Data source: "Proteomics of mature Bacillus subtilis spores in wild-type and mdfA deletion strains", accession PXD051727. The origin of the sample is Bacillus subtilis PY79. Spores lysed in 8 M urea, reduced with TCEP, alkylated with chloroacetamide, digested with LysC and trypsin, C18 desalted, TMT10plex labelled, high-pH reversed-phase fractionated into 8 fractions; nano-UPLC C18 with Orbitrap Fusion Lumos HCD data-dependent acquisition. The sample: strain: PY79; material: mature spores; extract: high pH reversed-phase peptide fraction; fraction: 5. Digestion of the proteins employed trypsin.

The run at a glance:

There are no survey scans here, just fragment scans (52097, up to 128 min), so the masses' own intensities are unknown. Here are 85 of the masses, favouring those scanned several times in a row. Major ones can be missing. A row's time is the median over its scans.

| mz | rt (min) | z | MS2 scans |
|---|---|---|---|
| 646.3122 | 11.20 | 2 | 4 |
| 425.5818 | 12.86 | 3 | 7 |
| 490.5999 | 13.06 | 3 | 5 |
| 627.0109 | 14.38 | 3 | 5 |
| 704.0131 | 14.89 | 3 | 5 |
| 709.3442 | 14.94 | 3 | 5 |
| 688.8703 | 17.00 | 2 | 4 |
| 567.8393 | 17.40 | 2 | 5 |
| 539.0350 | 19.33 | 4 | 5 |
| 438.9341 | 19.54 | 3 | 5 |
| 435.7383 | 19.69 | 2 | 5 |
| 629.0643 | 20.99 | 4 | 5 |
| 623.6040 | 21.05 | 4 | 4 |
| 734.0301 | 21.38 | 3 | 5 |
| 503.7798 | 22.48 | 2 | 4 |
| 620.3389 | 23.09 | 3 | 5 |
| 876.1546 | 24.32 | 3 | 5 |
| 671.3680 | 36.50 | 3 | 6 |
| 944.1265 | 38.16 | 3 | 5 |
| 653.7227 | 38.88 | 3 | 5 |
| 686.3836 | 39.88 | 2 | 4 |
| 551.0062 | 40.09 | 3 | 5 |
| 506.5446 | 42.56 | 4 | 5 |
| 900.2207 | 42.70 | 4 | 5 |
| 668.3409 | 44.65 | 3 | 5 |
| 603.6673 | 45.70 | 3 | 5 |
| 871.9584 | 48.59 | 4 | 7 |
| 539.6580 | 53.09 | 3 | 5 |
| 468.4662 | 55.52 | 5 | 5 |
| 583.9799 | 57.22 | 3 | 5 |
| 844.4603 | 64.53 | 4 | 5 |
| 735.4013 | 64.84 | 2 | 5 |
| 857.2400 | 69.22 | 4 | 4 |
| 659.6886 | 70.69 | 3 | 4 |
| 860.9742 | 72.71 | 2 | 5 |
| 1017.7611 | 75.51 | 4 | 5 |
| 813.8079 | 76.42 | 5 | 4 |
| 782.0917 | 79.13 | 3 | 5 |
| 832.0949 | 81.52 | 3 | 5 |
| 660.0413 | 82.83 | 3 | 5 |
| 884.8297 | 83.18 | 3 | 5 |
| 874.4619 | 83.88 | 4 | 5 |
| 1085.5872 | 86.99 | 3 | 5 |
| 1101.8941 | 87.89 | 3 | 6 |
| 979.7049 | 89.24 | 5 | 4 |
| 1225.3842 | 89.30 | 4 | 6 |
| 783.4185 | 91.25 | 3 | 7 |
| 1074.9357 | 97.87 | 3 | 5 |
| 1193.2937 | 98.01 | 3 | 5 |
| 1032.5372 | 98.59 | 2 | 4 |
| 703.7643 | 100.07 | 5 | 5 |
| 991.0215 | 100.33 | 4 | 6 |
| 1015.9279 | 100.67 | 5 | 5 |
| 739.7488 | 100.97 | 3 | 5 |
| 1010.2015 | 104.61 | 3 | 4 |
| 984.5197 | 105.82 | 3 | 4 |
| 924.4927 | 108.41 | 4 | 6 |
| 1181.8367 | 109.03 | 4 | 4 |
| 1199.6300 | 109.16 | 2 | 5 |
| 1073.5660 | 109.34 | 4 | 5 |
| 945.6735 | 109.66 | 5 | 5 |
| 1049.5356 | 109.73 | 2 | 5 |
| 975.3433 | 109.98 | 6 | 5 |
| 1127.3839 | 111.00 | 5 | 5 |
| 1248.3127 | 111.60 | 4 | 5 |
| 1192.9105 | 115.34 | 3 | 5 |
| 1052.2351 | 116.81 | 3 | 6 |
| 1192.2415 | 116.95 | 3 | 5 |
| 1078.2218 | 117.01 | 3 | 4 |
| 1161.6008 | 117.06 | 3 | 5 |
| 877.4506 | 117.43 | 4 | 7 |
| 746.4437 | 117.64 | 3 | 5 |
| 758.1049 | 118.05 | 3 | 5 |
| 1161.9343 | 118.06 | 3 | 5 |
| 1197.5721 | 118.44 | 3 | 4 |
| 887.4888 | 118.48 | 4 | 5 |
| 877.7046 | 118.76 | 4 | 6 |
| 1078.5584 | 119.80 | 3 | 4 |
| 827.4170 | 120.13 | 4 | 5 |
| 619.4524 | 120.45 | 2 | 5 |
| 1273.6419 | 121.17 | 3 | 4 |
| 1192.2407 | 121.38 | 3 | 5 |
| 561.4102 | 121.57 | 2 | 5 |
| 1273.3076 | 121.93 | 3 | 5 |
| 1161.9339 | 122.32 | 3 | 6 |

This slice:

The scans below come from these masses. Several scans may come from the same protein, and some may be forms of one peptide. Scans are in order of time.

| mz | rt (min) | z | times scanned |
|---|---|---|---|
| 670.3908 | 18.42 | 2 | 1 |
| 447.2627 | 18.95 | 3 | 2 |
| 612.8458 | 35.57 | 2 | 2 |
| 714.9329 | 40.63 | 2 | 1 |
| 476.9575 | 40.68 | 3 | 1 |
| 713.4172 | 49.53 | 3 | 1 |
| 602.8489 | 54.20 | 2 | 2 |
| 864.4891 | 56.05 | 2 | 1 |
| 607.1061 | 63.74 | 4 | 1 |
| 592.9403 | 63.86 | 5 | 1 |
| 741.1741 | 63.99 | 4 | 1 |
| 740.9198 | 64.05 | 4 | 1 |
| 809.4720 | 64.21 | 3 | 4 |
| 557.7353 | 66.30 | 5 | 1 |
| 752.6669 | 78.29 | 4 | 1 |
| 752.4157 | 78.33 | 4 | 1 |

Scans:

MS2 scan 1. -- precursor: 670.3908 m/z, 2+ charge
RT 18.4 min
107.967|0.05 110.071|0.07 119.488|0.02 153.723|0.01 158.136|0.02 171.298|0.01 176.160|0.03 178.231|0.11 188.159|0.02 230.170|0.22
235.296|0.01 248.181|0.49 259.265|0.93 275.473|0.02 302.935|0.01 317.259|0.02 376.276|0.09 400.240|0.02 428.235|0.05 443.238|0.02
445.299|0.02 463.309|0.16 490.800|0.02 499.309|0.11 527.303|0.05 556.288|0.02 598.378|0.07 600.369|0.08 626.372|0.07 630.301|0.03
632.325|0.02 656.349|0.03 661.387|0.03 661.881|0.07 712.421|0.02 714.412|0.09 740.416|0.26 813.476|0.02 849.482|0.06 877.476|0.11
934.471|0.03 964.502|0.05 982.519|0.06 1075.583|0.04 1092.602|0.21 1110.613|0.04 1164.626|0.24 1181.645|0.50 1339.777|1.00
Peak identities: imm(H) 110.071 | tag ion 230.170 | y1 376.276 | a2 400.240 | b2 428.235 | y2-H2O 445.299 | y2 463.309 | a3 499.309 | b3 527.303 | a4 598.378 | y3 600.369 | b4 626.372 | precursor-H2O++ 661.387 | precursor-NH3++ 661.881 | a5 712.421 | y4 714.412 | b5 740.416 | y5 813.476 | a6 849.482 | b6 877.476 | b7 964.502 | precursor 1339.777
Top hit: (+229.16)-Q(-17.03)SVVNHSK(+229.16) 75%; alternatively other 25%

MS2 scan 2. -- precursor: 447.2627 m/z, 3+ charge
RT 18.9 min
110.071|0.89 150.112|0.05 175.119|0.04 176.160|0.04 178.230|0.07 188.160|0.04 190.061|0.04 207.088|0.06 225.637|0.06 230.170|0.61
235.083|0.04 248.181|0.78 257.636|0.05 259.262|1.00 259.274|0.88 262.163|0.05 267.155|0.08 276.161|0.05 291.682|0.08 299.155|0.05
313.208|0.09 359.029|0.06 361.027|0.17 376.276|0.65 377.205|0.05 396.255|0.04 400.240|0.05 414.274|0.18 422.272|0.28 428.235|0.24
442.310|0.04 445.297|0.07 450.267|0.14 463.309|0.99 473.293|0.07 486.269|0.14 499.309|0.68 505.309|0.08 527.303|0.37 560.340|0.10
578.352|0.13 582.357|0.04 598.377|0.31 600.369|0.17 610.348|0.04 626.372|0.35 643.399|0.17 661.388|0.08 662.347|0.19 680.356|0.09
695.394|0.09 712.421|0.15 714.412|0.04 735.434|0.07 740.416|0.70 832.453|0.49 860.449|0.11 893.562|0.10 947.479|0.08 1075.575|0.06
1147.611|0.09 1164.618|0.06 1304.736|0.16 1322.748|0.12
Peak identities: imm(H) 110.071 | tag ion 230.170 | y3-H2O++ 291.682 | a1 313.208 | y1 376.276 | a2 400.240 | b2 428.235 | y2-H2O 445.297 | y2 463.309 | a3 499.309 | b3 527.303 | y3-H2O 582.357 | a4 598.377 | y3 600.369 | b4 626.372 | a5 712.421 | y4 714.412 | b5 740.416 | b6-NH3 860.449 | b7-NH3 947.479
Top hit: (+229.16)-Q(-17.03)SVVNHSK(+229.16) 75%; alternatively other 25%

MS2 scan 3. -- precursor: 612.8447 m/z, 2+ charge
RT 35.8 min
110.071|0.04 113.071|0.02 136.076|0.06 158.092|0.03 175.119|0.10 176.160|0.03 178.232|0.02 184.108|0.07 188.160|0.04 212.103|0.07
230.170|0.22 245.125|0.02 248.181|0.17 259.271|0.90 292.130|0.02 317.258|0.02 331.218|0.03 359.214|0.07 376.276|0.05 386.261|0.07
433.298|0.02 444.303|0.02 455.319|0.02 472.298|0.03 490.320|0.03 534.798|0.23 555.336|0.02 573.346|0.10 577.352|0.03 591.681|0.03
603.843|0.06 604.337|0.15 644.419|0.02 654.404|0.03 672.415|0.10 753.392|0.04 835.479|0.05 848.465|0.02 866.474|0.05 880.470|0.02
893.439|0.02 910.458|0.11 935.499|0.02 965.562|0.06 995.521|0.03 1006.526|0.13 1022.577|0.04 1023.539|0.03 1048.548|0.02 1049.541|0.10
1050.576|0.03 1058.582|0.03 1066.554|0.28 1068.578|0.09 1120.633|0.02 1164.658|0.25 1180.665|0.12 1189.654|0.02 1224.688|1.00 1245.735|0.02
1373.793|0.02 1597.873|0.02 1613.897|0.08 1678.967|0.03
Peak identities: imm(Y) 136.076 | y1-NH3 158.092 | y1 175.119 | tag ion 230.170 | y2-NH3 245.125 | a1 331.218 | b1 359.214 | a2 444.303 | b2 472.298 | b3-H2O 555.336 | b3 573.346 | precursor-H2O++ 603.843 | precursor-NH3++ 604.337 | a4 644.419 | b4-H2O 654.404 | b4 672.415 | y6 753.392 | b5 835.479 | y7-H2O 848.465 | y7 866.474 | a7 1022.577 | b7 1050.576 | precursor 1224.688
Top hit: (+229.16)-EITVYQSR 99%

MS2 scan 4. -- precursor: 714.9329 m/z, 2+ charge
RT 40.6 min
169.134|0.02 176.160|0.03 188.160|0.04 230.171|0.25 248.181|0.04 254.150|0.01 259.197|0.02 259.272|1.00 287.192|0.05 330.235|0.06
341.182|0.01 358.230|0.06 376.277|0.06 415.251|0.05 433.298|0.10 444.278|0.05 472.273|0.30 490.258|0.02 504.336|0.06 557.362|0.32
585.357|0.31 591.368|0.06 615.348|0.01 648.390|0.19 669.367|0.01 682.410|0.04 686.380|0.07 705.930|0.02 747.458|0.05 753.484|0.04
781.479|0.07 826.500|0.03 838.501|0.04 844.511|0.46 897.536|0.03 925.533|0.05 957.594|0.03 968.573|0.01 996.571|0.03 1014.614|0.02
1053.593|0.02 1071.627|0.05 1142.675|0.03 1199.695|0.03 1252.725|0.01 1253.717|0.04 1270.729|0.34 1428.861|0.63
Peak identities: tag ion 230.171 | internal PVG 254.150 | a1 259.197 | b1 287.192 | a2 330.235 | internal PVGS 341.182 | b2 358.230 | y1 376.277 | b3 415.251 | y2 433.298 | a4 444.278 | b4 472.273 | y3 504.336 | a5 557.362 | b5 585.357 | y4 591.368 | y5 648.390 | b6 682.410 | precursor-H2O++ 705.930 | y6 747.458 | a7 753.484 | b7 781.479 | y7-H2O 826.500 | b8 838.501 | y7 844.511 | a9 897.536 | b9 925.533 | y8 957.594 | a10 968.573 | b10 996.571 | y9 1014.614 | b11 1053.593 | y11 1142.675 | precursor 1428.861
Top hit: (+229.16)-GAGGLPVGSAGK(+229.16) 99%

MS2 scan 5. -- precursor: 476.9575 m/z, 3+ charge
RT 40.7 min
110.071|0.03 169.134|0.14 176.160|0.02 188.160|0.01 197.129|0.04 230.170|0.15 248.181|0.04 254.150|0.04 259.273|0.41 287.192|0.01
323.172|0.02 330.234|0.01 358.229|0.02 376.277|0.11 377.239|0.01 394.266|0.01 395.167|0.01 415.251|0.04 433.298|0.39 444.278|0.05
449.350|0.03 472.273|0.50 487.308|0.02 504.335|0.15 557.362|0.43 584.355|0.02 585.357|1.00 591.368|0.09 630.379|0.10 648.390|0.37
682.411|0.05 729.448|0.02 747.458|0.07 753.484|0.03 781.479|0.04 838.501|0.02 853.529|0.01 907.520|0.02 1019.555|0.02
The same neutral mass as scan 4, at another charge and at about the same time. The peaks in common include that scan's b7, b8, y1, y2, y3, y4, y5 and y6.
Peak identities: internal PV-CO 169.134 | internal PV 197.129 | tag ion 230.170 | internal PVG 254.150 | b1 287.192 | a2 330.234 | b2 358.229 | y1 376.277 | b3 415.251 | y2 433.298 | a4 444.278 | b4 472.273 | y3-NH3 487.308 | y3 504.335 | a5 557.362 | b5 585.357 | y4 591.368 | y5-H2O 630.379 | y5 648.390 | b6 682.411 | y6-H2O 729.448 | y6 747.458 | a7 753.484 | b7 781.479 | b8 838.501 | b9-H2O 907.520
Top hit: (+229.16)-GAGGLPVGSAGK(+229.16) 99%

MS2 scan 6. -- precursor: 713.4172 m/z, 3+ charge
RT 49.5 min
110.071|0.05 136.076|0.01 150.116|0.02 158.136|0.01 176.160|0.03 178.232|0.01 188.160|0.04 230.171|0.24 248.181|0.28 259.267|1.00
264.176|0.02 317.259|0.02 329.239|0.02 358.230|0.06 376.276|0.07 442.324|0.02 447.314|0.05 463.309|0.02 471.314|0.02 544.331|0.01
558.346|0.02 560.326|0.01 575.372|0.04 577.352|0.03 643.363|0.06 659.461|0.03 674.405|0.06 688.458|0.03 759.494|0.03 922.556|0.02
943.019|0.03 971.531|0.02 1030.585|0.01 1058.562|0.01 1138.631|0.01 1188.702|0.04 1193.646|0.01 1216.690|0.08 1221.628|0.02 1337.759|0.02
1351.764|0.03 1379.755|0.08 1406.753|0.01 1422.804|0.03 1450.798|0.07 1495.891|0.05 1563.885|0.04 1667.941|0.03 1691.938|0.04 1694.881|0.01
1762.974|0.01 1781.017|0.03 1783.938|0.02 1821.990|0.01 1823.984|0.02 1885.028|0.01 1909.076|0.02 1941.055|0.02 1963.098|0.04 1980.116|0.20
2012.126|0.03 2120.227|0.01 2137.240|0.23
Peak identities: imm(Y) 136.076 | tag ion 230.171 | b1 358.230 | y1 376.276 | y2 447.314 | b2 471.314 | b6++ 544.331 | y3-NH3 558.346 | internal DK(+229.16)S 560.326 | y3 575.372 | b4 643.363 | y4 688.458 | y5 759.494 | y6 922.556 | y8 1138.631 | a7 1188.702 | b7 1216.690 | a8 1351.764 | b8 1379.755 | a9 1422.804 | b9 1450.798 | y9 1495.891 | b10 1563.885 | y11 1667.941 | b11 1691.938 | b12 1762.974 | y12 1781.017
Top hit: (+229.16)-QLGDK(+229.16)SEYALQAK(+229.16) 99%

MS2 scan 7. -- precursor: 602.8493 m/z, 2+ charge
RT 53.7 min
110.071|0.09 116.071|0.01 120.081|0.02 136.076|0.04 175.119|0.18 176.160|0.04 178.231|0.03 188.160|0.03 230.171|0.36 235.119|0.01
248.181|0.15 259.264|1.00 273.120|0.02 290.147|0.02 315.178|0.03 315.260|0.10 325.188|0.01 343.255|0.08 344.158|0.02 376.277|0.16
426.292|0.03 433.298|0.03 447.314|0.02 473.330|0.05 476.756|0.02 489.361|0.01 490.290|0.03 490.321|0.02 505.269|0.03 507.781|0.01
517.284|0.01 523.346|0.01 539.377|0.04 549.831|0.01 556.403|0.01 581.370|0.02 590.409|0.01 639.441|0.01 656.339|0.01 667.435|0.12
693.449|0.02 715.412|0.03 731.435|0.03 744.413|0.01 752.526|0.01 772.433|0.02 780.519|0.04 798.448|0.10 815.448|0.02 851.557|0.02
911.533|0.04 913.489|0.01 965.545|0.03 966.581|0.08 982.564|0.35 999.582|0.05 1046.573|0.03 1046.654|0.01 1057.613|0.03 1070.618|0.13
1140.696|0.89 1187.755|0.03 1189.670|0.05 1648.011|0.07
Peak identities: y1 175.119 | tag ion 230.171 | y2-NH3 273.120 | y2 290.147 | a1 315.260 | b1 343.255 | y3-NH3 344.158 | b2-CH4SO 426.292 | b2 490.290 | b3-CH4SO 539.377 | b4-CH4SO 667.435 | y6 715.412 | b4 731.435 | b5-CH4SO 780.519 | y7-CH4SO 798.448 | b6-CH4SO 851.557 | b7-CH4SO 966.581
Top hit: (+229.16)-LM(+15.99)LQIADR 90%

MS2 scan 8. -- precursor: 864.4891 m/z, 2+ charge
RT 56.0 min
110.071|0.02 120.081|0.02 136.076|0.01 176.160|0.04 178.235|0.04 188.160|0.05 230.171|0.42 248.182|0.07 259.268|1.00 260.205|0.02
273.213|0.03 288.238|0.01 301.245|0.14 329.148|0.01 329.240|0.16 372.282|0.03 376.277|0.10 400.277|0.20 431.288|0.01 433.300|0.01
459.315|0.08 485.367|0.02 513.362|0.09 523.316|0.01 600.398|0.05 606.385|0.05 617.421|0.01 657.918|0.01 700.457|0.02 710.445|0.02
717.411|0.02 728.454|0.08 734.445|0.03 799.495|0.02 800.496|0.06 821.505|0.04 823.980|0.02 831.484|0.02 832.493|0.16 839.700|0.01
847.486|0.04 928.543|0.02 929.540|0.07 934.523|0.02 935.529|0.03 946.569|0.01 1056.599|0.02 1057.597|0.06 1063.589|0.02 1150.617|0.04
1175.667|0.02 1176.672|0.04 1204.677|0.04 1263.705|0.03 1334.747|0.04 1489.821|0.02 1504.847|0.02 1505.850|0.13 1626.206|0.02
Peak identities: imm(F) 120.081 | tag ion 230.171 | a1 301.245 | internal QAE 329.148 | b1 329.240 | a2 372.282 | y1 376.277 | b2 400.277 | y2-CH4SO 459.315 | a3 485.367 | b3 513.362 | y2 523.316 | b4 600.398 | y3-CH4SO 606.385 | a5 700.457 | b5-H2O 710.445 | b5 728.454 | y4-CH4SO 734.445 | b6 799.495 | b6 M+1 800.496 | b7 928.543 | b7 M+1 929.540 | y6-CH4SO 934.523 | y6-CH4SO M+1 935.529 | b8 1056.599 | b8 M+1 1057.597
Top hit: (+229.16)-VALSQAEQFM(+15.99)K(+229.16) picked at isotope +2 99%

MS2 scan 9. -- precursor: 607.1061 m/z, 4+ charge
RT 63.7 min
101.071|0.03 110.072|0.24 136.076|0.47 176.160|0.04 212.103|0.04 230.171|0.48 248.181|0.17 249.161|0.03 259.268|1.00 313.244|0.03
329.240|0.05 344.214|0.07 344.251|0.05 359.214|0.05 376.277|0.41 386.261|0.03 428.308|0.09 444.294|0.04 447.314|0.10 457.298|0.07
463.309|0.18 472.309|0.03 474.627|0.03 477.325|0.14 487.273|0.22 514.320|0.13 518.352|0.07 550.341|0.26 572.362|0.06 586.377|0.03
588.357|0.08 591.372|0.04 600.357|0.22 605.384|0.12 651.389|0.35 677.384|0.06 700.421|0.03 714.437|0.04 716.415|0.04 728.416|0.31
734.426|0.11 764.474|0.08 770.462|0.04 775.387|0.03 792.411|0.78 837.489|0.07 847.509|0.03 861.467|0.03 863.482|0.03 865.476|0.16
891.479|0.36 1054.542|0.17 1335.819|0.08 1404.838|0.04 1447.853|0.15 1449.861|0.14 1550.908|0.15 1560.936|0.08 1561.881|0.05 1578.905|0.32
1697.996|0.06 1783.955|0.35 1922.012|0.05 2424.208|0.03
Peak identities: imm(Q) 101.071 | imm(H) 110.072 | tag ion 230.171 | b1 359.214 | y1 376.277 | y2 477.325 | b2 487.273 | a3 572.362 | y3-NH3 588.357 | b3 600.357 | y3 605.384 | a4 700.421 | internal LK(+229.16)NE 714.437 | y4-H2O 716.415 | b4 728.416 | y4 734.426 | b10-H2O++ 837.489 | y5 847.509 | b5 865.476 | b7 1335.819 | y8 1447.853 | b8 1449.861 | a9 1550.908 | y9 1560.936 | b9-NH3 1561.881 | b9 1578.905 | y10 1697.996
Top hit: (+229.16)-EQLQHLK(+229.16)NELEQTK(+229.16) 99%
Probably mixed in: (+229.16)-NIGYDVYLTSSK(+229.16), 3+, precursor 606.67. Ions: b2 457.298 | y2 463.309 | b3 514.320 | y3 550.341 | y4 651.389 | b4 677.384 | y5 764.474 | b5 792.411 | b6 891.479 | b7 1054.542

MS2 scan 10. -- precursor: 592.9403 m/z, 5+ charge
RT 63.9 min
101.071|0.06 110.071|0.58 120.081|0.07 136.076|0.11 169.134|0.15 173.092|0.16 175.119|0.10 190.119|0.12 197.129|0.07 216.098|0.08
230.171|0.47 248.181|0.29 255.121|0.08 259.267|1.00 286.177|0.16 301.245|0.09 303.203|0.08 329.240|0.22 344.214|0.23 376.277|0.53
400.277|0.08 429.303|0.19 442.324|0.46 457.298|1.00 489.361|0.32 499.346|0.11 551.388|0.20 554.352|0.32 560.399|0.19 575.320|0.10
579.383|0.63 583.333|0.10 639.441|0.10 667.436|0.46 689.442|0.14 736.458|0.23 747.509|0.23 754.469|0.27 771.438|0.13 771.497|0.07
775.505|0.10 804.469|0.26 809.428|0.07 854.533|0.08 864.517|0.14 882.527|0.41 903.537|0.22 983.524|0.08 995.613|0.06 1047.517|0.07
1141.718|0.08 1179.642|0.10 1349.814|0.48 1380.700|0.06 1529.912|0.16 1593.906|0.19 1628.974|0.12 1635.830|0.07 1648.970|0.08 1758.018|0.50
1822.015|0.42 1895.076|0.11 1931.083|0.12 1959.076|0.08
Peak identities: imm(H) 110.071 | tag ion 230.171 | a1 301.245 | b1 329.240 | y1 376.277 | b2 442.324 | y2 489.361 | a3 551.388 | y3 560.399 | internal C(+57.02)GK(+229.16) 575.320 | b3 579.383 | y4 689.442 | a5 747.509 | internal PVC(+57.02)GK(+229.16) 771.438 | b5 775.505 | y5 804.469 | y6 903.537 | b8 1349.814 | b10-CH4SO 1529.912 | b10 1593.906 | b11-CH4SO 1628.974 | b12-CH4SO 1758.018 | b12 1822.015 | b13-CH4SO 1895.076 | a13 1931.083 | b13 1959.076
Top hit: (+229.16)-VLHPVC(+57.02)GK(+229.16)PM(+15.99)VEHVVDEALK(+229.16) 99%

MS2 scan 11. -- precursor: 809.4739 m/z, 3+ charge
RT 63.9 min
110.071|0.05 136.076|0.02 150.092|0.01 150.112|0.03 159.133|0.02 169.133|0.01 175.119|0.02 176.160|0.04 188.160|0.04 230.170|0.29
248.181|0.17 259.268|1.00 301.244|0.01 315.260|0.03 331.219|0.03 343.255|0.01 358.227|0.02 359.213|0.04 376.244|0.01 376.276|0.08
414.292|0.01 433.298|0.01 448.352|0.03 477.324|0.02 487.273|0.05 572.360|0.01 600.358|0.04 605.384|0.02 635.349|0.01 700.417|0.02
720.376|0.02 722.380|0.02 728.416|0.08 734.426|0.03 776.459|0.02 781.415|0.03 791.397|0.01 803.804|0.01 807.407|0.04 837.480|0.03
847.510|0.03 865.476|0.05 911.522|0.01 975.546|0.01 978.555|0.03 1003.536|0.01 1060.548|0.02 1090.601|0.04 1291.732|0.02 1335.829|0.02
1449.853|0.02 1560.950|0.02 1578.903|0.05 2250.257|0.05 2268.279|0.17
Peak identities: imm(H) 110.071 | tag ion 230.170 | a1 331.219 | b1 359.213 | y1 376.276 | y2 477.324 | b2 487.273 | a3 572.360 | b3 600.358 | y3 605.384 | a4 700.417 | b4 728.416 | y4 734.426 | a5 837.480 | y5 847.510 | b5 865.476 | b6 978.555 | y7 1090.601 | b7 1335.829 | b8 1449.853 | y9 1560.950 | b9 1578.903
Top hit: (+229.16)-EQLQHLK(+229.16)NELEQTK(+229.16) picked at isotope +1 99%

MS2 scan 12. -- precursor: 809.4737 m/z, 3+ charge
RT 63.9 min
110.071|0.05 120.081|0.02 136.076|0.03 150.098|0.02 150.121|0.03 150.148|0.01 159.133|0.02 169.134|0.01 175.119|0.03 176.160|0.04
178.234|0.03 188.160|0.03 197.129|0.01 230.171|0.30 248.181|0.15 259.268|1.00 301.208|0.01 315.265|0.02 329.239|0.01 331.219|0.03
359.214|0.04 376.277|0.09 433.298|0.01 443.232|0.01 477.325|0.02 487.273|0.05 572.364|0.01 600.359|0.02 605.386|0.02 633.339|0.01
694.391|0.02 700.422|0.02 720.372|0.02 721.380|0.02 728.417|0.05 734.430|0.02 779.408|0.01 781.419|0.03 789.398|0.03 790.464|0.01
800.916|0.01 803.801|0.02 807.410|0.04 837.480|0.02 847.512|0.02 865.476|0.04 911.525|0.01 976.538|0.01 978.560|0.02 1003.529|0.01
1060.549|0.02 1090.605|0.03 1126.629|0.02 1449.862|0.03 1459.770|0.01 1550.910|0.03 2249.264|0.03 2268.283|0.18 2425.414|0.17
Peak identities: imm(H) 110.071 | tag ion 230.171 | a1 331.219 | b1 359.214 | y1 376.277 | y2 477.325 | b2 487.273 | a3 572.364 | b3 600.359 | y3 605.386 | a4 700.422 | b4 728.417 | y4 734.430 | a5 837.480 | y5 847.512 | b5 865.476 | b6 978.560 | y7 1090.605 | b8 1449.862 | precursor 2425.414
Top hit: (+229.16)-EQLQHLK(+229.16)NELEQTK(+229.16) picked at isotope +1 99%

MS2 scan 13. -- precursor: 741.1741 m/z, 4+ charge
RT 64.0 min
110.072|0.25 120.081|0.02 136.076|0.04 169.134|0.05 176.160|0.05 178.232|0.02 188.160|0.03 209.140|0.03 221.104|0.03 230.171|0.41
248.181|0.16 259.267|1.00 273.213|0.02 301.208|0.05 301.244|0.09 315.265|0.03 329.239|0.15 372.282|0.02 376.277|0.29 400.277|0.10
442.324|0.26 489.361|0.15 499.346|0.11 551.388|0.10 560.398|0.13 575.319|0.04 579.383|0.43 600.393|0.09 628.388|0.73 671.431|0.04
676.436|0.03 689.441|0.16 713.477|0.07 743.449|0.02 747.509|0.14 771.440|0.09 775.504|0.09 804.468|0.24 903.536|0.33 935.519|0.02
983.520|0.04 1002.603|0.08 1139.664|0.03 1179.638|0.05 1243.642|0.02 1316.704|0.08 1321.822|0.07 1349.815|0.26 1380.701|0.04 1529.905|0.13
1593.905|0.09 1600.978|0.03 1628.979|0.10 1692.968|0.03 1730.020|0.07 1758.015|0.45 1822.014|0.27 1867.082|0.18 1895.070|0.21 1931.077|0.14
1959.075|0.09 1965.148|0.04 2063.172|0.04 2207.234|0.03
Peak identities: imm(H) 110.072 | tag ion 230.171 | a1 301.244 | b1 329.239 | y1 376.277 | b2 442.324 | y2 489.361 | a3 551.388 | y3 560.398 | internal C(+57.02)GK(+229.16) 575.319 | b3 579.383 | y4-H2O 671.431 | b4 676.436 | y4 689.441 | a5 747.509 | internal PVC(+57.02)GK(+229.16) 771.440 | b5 775.504 | y5 804.468 | y6 903.536 | y7 1002.603 | y8 1139.664 | a8 1321.822 | b8 1349.815 | b10-CH4SO 1529.905 | b10 1593.905 | b11-CH4SO 1628.979 | b11 1692.968 | b12-CH4SO 1758.015 | b12 1822.014 | b13-CH4SO 1895.070 | a13 1931.077 | b13 1959.075
Top hit: (+229.16)-VLHPVC(+57.02)GK(+229.16)PM(+15.99)VEHVVDEALK(+229.16) picked at isotope +1 98%

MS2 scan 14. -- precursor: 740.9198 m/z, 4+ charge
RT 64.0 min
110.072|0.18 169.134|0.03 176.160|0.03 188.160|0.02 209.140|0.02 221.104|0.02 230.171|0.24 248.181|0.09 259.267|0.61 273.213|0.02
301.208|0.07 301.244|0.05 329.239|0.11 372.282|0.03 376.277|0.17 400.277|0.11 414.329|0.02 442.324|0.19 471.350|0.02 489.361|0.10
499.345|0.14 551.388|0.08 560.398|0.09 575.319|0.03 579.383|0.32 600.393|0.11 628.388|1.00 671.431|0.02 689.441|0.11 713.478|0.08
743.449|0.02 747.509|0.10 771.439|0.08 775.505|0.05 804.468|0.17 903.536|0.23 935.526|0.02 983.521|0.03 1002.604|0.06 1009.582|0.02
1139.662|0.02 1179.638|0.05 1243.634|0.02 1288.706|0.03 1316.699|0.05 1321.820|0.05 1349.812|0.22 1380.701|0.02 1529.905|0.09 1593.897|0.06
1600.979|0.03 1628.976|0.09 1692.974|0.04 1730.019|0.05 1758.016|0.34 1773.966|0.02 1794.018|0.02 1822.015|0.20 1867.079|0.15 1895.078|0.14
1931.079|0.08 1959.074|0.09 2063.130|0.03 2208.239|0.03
The same neutral mass as scan 10, at another charge and at about the same time. Shared peaks include that scan's b12, b13, y1, y2, y3, y4, y5 and y6.
Peak identities: imm(H) 110.072 | tag ion 230.171 | a1 301.244 | b1 329.239 | y1 376.277 | a2 414.329 | b2 442.324 | y2-H2O 471.350 | y2 489.361 | a3 551.388 | y3 560.398 | internal C(+57.02)GK(+229.16) 575.319 | b3 579.383 | y4-H2O 671.431 | y4 689.441 | a5 747.509 | internal PVC(+57.02)GK(+229.16) 771.439 | b5 775.505 | y5 804.468 | y6 903.536 | b6 935.526 | y7 1002.604 | y8 1139.662 | a8 1321.820 | b8 1349.812 | b10-CH4SO 1529.905 | b10 1593.897 | b11-CH4SO 1628.976 | b11 1692.974 | b12-CH4SO 1758.016 | a12 1794.018 | b12 1822.015 | b13-CH4SO 1895.078 | a13 1931.079 | b13 1959.074 | b16-CH4SO 2208.239
Top hit: (+229.16)-VLHPVC(+57.02)GK(+229.16)PM(+15.99)VEHVVDEALK(+229.16) 99%

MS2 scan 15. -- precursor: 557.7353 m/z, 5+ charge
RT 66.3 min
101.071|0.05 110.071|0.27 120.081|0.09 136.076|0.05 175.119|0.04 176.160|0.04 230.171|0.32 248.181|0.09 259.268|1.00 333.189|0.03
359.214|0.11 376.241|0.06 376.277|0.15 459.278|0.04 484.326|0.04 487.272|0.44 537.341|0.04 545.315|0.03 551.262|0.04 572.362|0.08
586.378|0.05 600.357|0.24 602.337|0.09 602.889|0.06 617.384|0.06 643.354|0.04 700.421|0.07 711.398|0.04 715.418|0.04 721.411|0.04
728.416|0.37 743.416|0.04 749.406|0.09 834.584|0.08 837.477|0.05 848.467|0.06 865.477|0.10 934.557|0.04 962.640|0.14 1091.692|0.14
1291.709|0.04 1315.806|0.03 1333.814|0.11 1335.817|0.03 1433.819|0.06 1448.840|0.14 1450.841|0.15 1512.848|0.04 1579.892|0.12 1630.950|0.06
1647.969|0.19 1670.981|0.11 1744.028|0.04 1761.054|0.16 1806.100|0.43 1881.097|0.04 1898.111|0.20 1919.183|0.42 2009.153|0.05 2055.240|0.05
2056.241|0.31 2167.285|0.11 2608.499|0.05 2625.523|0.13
Peak identities: imm(Q) 101.071 | imm(H) 110.071 | tag ion 230.171 | b1 359.214 | y1 376.277 | a2 459.278 | b2 487.272 | y5-H2O++ 537.341 | a3 572.362 | internal LK(+229.16)N(+0.98) 586.378 | b3 600.357 | internal K(+229.16)N(+0.98)E 602.337 | y6++ 602.889 | a4 700.421 | internal LK(+229.16)N(+0.98)E 715.418 | b4 728.416 | y3 834.584 | a5 837.477 | b5 865.477 | y4 962.640 | y5 1091.692 | y7-H2O 1315.806 | y7 1333.814 | b7 1335.817 | b8-NH3 1433.819 | y8 1448.840 | b8 1450.841 | b9 1579.892 | y9 1806.100 | y10 1919.183 | y11 2056.241 | y12-NH3 2167.285
Top hit: (+229.16)-EQLQHLK(+229.16)N(+0.98)ELEQTK(+229.16)K(+229.16) picked at isotope +1 90%

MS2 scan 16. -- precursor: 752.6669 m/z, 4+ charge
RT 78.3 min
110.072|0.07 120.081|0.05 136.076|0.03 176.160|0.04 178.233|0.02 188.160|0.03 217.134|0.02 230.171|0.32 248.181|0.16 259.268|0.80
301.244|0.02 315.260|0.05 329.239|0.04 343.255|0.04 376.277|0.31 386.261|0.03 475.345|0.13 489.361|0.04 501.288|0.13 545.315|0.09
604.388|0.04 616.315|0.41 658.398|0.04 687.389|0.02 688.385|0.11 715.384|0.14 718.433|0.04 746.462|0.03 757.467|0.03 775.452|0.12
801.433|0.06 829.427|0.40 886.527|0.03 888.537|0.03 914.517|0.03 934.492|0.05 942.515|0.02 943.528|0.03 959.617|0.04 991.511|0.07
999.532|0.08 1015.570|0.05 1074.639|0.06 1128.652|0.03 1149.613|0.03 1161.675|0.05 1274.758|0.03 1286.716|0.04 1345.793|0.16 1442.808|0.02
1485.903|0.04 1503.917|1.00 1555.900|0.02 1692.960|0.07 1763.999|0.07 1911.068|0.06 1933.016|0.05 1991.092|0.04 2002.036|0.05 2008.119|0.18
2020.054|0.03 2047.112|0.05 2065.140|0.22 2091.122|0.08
Peak identities: imm(H) 110.072 | imm(F) 120.081 | tag ion 230.171 | a1 301.244 | b1 329.239 | y1 376.277 | b2 386.261 | y2 475.345 | b3 501.288 | y3 604.388 | b4 616.315 | a5 687.389 | b5 715.384 | y4 718.433 | y5 775.452 | a6 801.433 | b6 829.427 | y6 888.537 | a7 914.517 | b7 942.515 | b8 999.532 | y8 1074.639 | y10 1286.716 | y11 1442.808 | y12 1555.900 | y13 1692.960 | y14 1763.999 | y15 1911.068 | b16 1933.016 | y16-NH3 1991.092 | b17-H2O 2002.036 | y16 2008.119 | b17 2020.054 | y17 2065.140
Top hit: (+229.16)-VGN(+0.98)DVNIGPFAHIRPDSVIGNEVK(+229.16) picked at isotope +1 90%

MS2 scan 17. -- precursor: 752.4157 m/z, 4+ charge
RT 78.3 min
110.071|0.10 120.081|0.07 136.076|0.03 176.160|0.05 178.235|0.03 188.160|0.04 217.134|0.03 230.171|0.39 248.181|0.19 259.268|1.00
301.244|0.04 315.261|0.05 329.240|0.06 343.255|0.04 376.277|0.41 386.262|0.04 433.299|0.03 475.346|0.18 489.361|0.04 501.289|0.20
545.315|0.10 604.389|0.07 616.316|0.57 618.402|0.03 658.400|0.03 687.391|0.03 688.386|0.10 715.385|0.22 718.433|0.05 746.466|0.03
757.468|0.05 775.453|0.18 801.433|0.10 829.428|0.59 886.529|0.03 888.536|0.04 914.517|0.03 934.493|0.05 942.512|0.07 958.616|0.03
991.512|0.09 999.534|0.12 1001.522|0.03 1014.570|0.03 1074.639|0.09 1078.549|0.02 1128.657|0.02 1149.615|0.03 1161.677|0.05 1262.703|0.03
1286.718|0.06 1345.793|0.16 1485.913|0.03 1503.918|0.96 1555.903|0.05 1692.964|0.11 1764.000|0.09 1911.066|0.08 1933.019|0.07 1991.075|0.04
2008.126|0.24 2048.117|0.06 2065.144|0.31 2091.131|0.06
Peak identities: imm(H) 110.071 | imm(F) 120.081 | tag ion 230.171 | a1 301.244 | b1 329.240 | y1 376.277 | b2 386.262 | y2 475.346 | b3 501.289 | y3 604.389 | b4 616.316 | a5 687.391 | b5 715.385 | y4 718.433 | y5 775.453 | a6 801.433 | b6 829.428 | y6 888.536 | a7 914.517 | b7 942.512 | b8 999.534 | b17-H2O++ 1001.522 | y8 1074.639 | y10 1286.718 | y12 1555.903 | y13 1692.964 | y14 1764.000 | y15 1911.066 | b16 1933.019 | y16 2008.126 | y17-NH3 2048.117 | y17 2065.144
Top hit: (+229.16)-VGN(+0.98)DVNIGPFAHIRPDSVIGNEVK(+229.16) 99%

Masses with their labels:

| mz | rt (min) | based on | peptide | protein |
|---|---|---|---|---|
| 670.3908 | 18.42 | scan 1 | (+229.16)-Q(-17.03)SVVNHSK(+229.16) (uncertain) | glmU, if the peptide is right |
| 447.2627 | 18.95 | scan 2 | (+229.16)-Q(-17.03)SVVNHSK(+229.16) (uncertain) | glmU, if the peptide is right |
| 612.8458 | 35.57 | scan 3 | (+229.16)-EITVYQSR | yteA |
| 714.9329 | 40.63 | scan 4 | (+229.16)-GAGGLPVGSAGK(+229.16) | thiI |
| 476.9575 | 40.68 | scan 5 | (+229.16)-GAGGLPVGSAGK(+229.16) | thiI |
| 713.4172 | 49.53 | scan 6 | (+229.16)-QLGDK(+229.16)SEYALQAK(+229.16) | a variant or close relative of glmU |
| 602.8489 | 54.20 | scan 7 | (+229.16)-LM(+15.99)LQIADR | thiI |
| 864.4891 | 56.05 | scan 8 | (+229.16)-VALSQAEQFM(+15.99)K(+229.16) picked at isotope +2 | glmU |
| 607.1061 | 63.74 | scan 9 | (+229.16)-EQLQHLK(+229.16)NELEQTK(+229.16) | yteA |
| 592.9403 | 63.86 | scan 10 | (+229.16)-VLHPVC(+57.02)GK(+229.16)PM(+15.99)VEHVVDEALK(+229.16) | glmU |
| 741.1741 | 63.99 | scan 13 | (+229.16)-VLHPVC(+57.02)GK(+229.16)PM(+15.99)VEHVVDEALK(+229.16) picked at isotope +1 | glmU |
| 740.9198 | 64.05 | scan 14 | (+229.16)-VLHPVC(+57.02)GK(+229.16)PM(+15.99)VEHVVDEALK(+229.16) | glmU |
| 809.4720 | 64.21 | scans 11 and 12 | (+229.16)-EQLQHLK(+229.16)NELEQTK(+229.16) picked at isotope +1 | yteA |
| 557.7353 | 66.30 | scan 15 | (+229.16)-EQLQHLK(+229.16)N(+0.98)ELEQTK(+229.16)K(+229.16) picked at isotope +1 | yteA |
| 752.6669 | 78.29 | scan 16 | (+229.16)-VGN(+0.98)DVNIGPFAHIRPDSVIGNEVK(+229.16) picked at isotope +1 | glmU |
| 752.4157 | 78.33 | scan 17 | (+229.16)-VGN(+0.98)DVNIGPFAHIRPDSVIGNEVK(+229.16) | glmU |

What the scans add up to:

- Scans 3, 9, 11, 12 and 15: 3 peptides of Uncharacterized protein YteA (yteA, P42408). These scans cover residues 5-19 and 208-215 of its 239 residues.
- Scans 4, 5 and 7: 2 peptides of Probable tRNA sulfurtransferase (thiI, O34595). These scans cover residues 168-179 and 267-274 of its 401 residues.
- Scans 6, 8, 10, 13, 14, 16 and 17: 4 peptides of Bifunctional protein GlmU (glmU, P14192) or of its close relatives. Scans 1 and 2 may belong here too.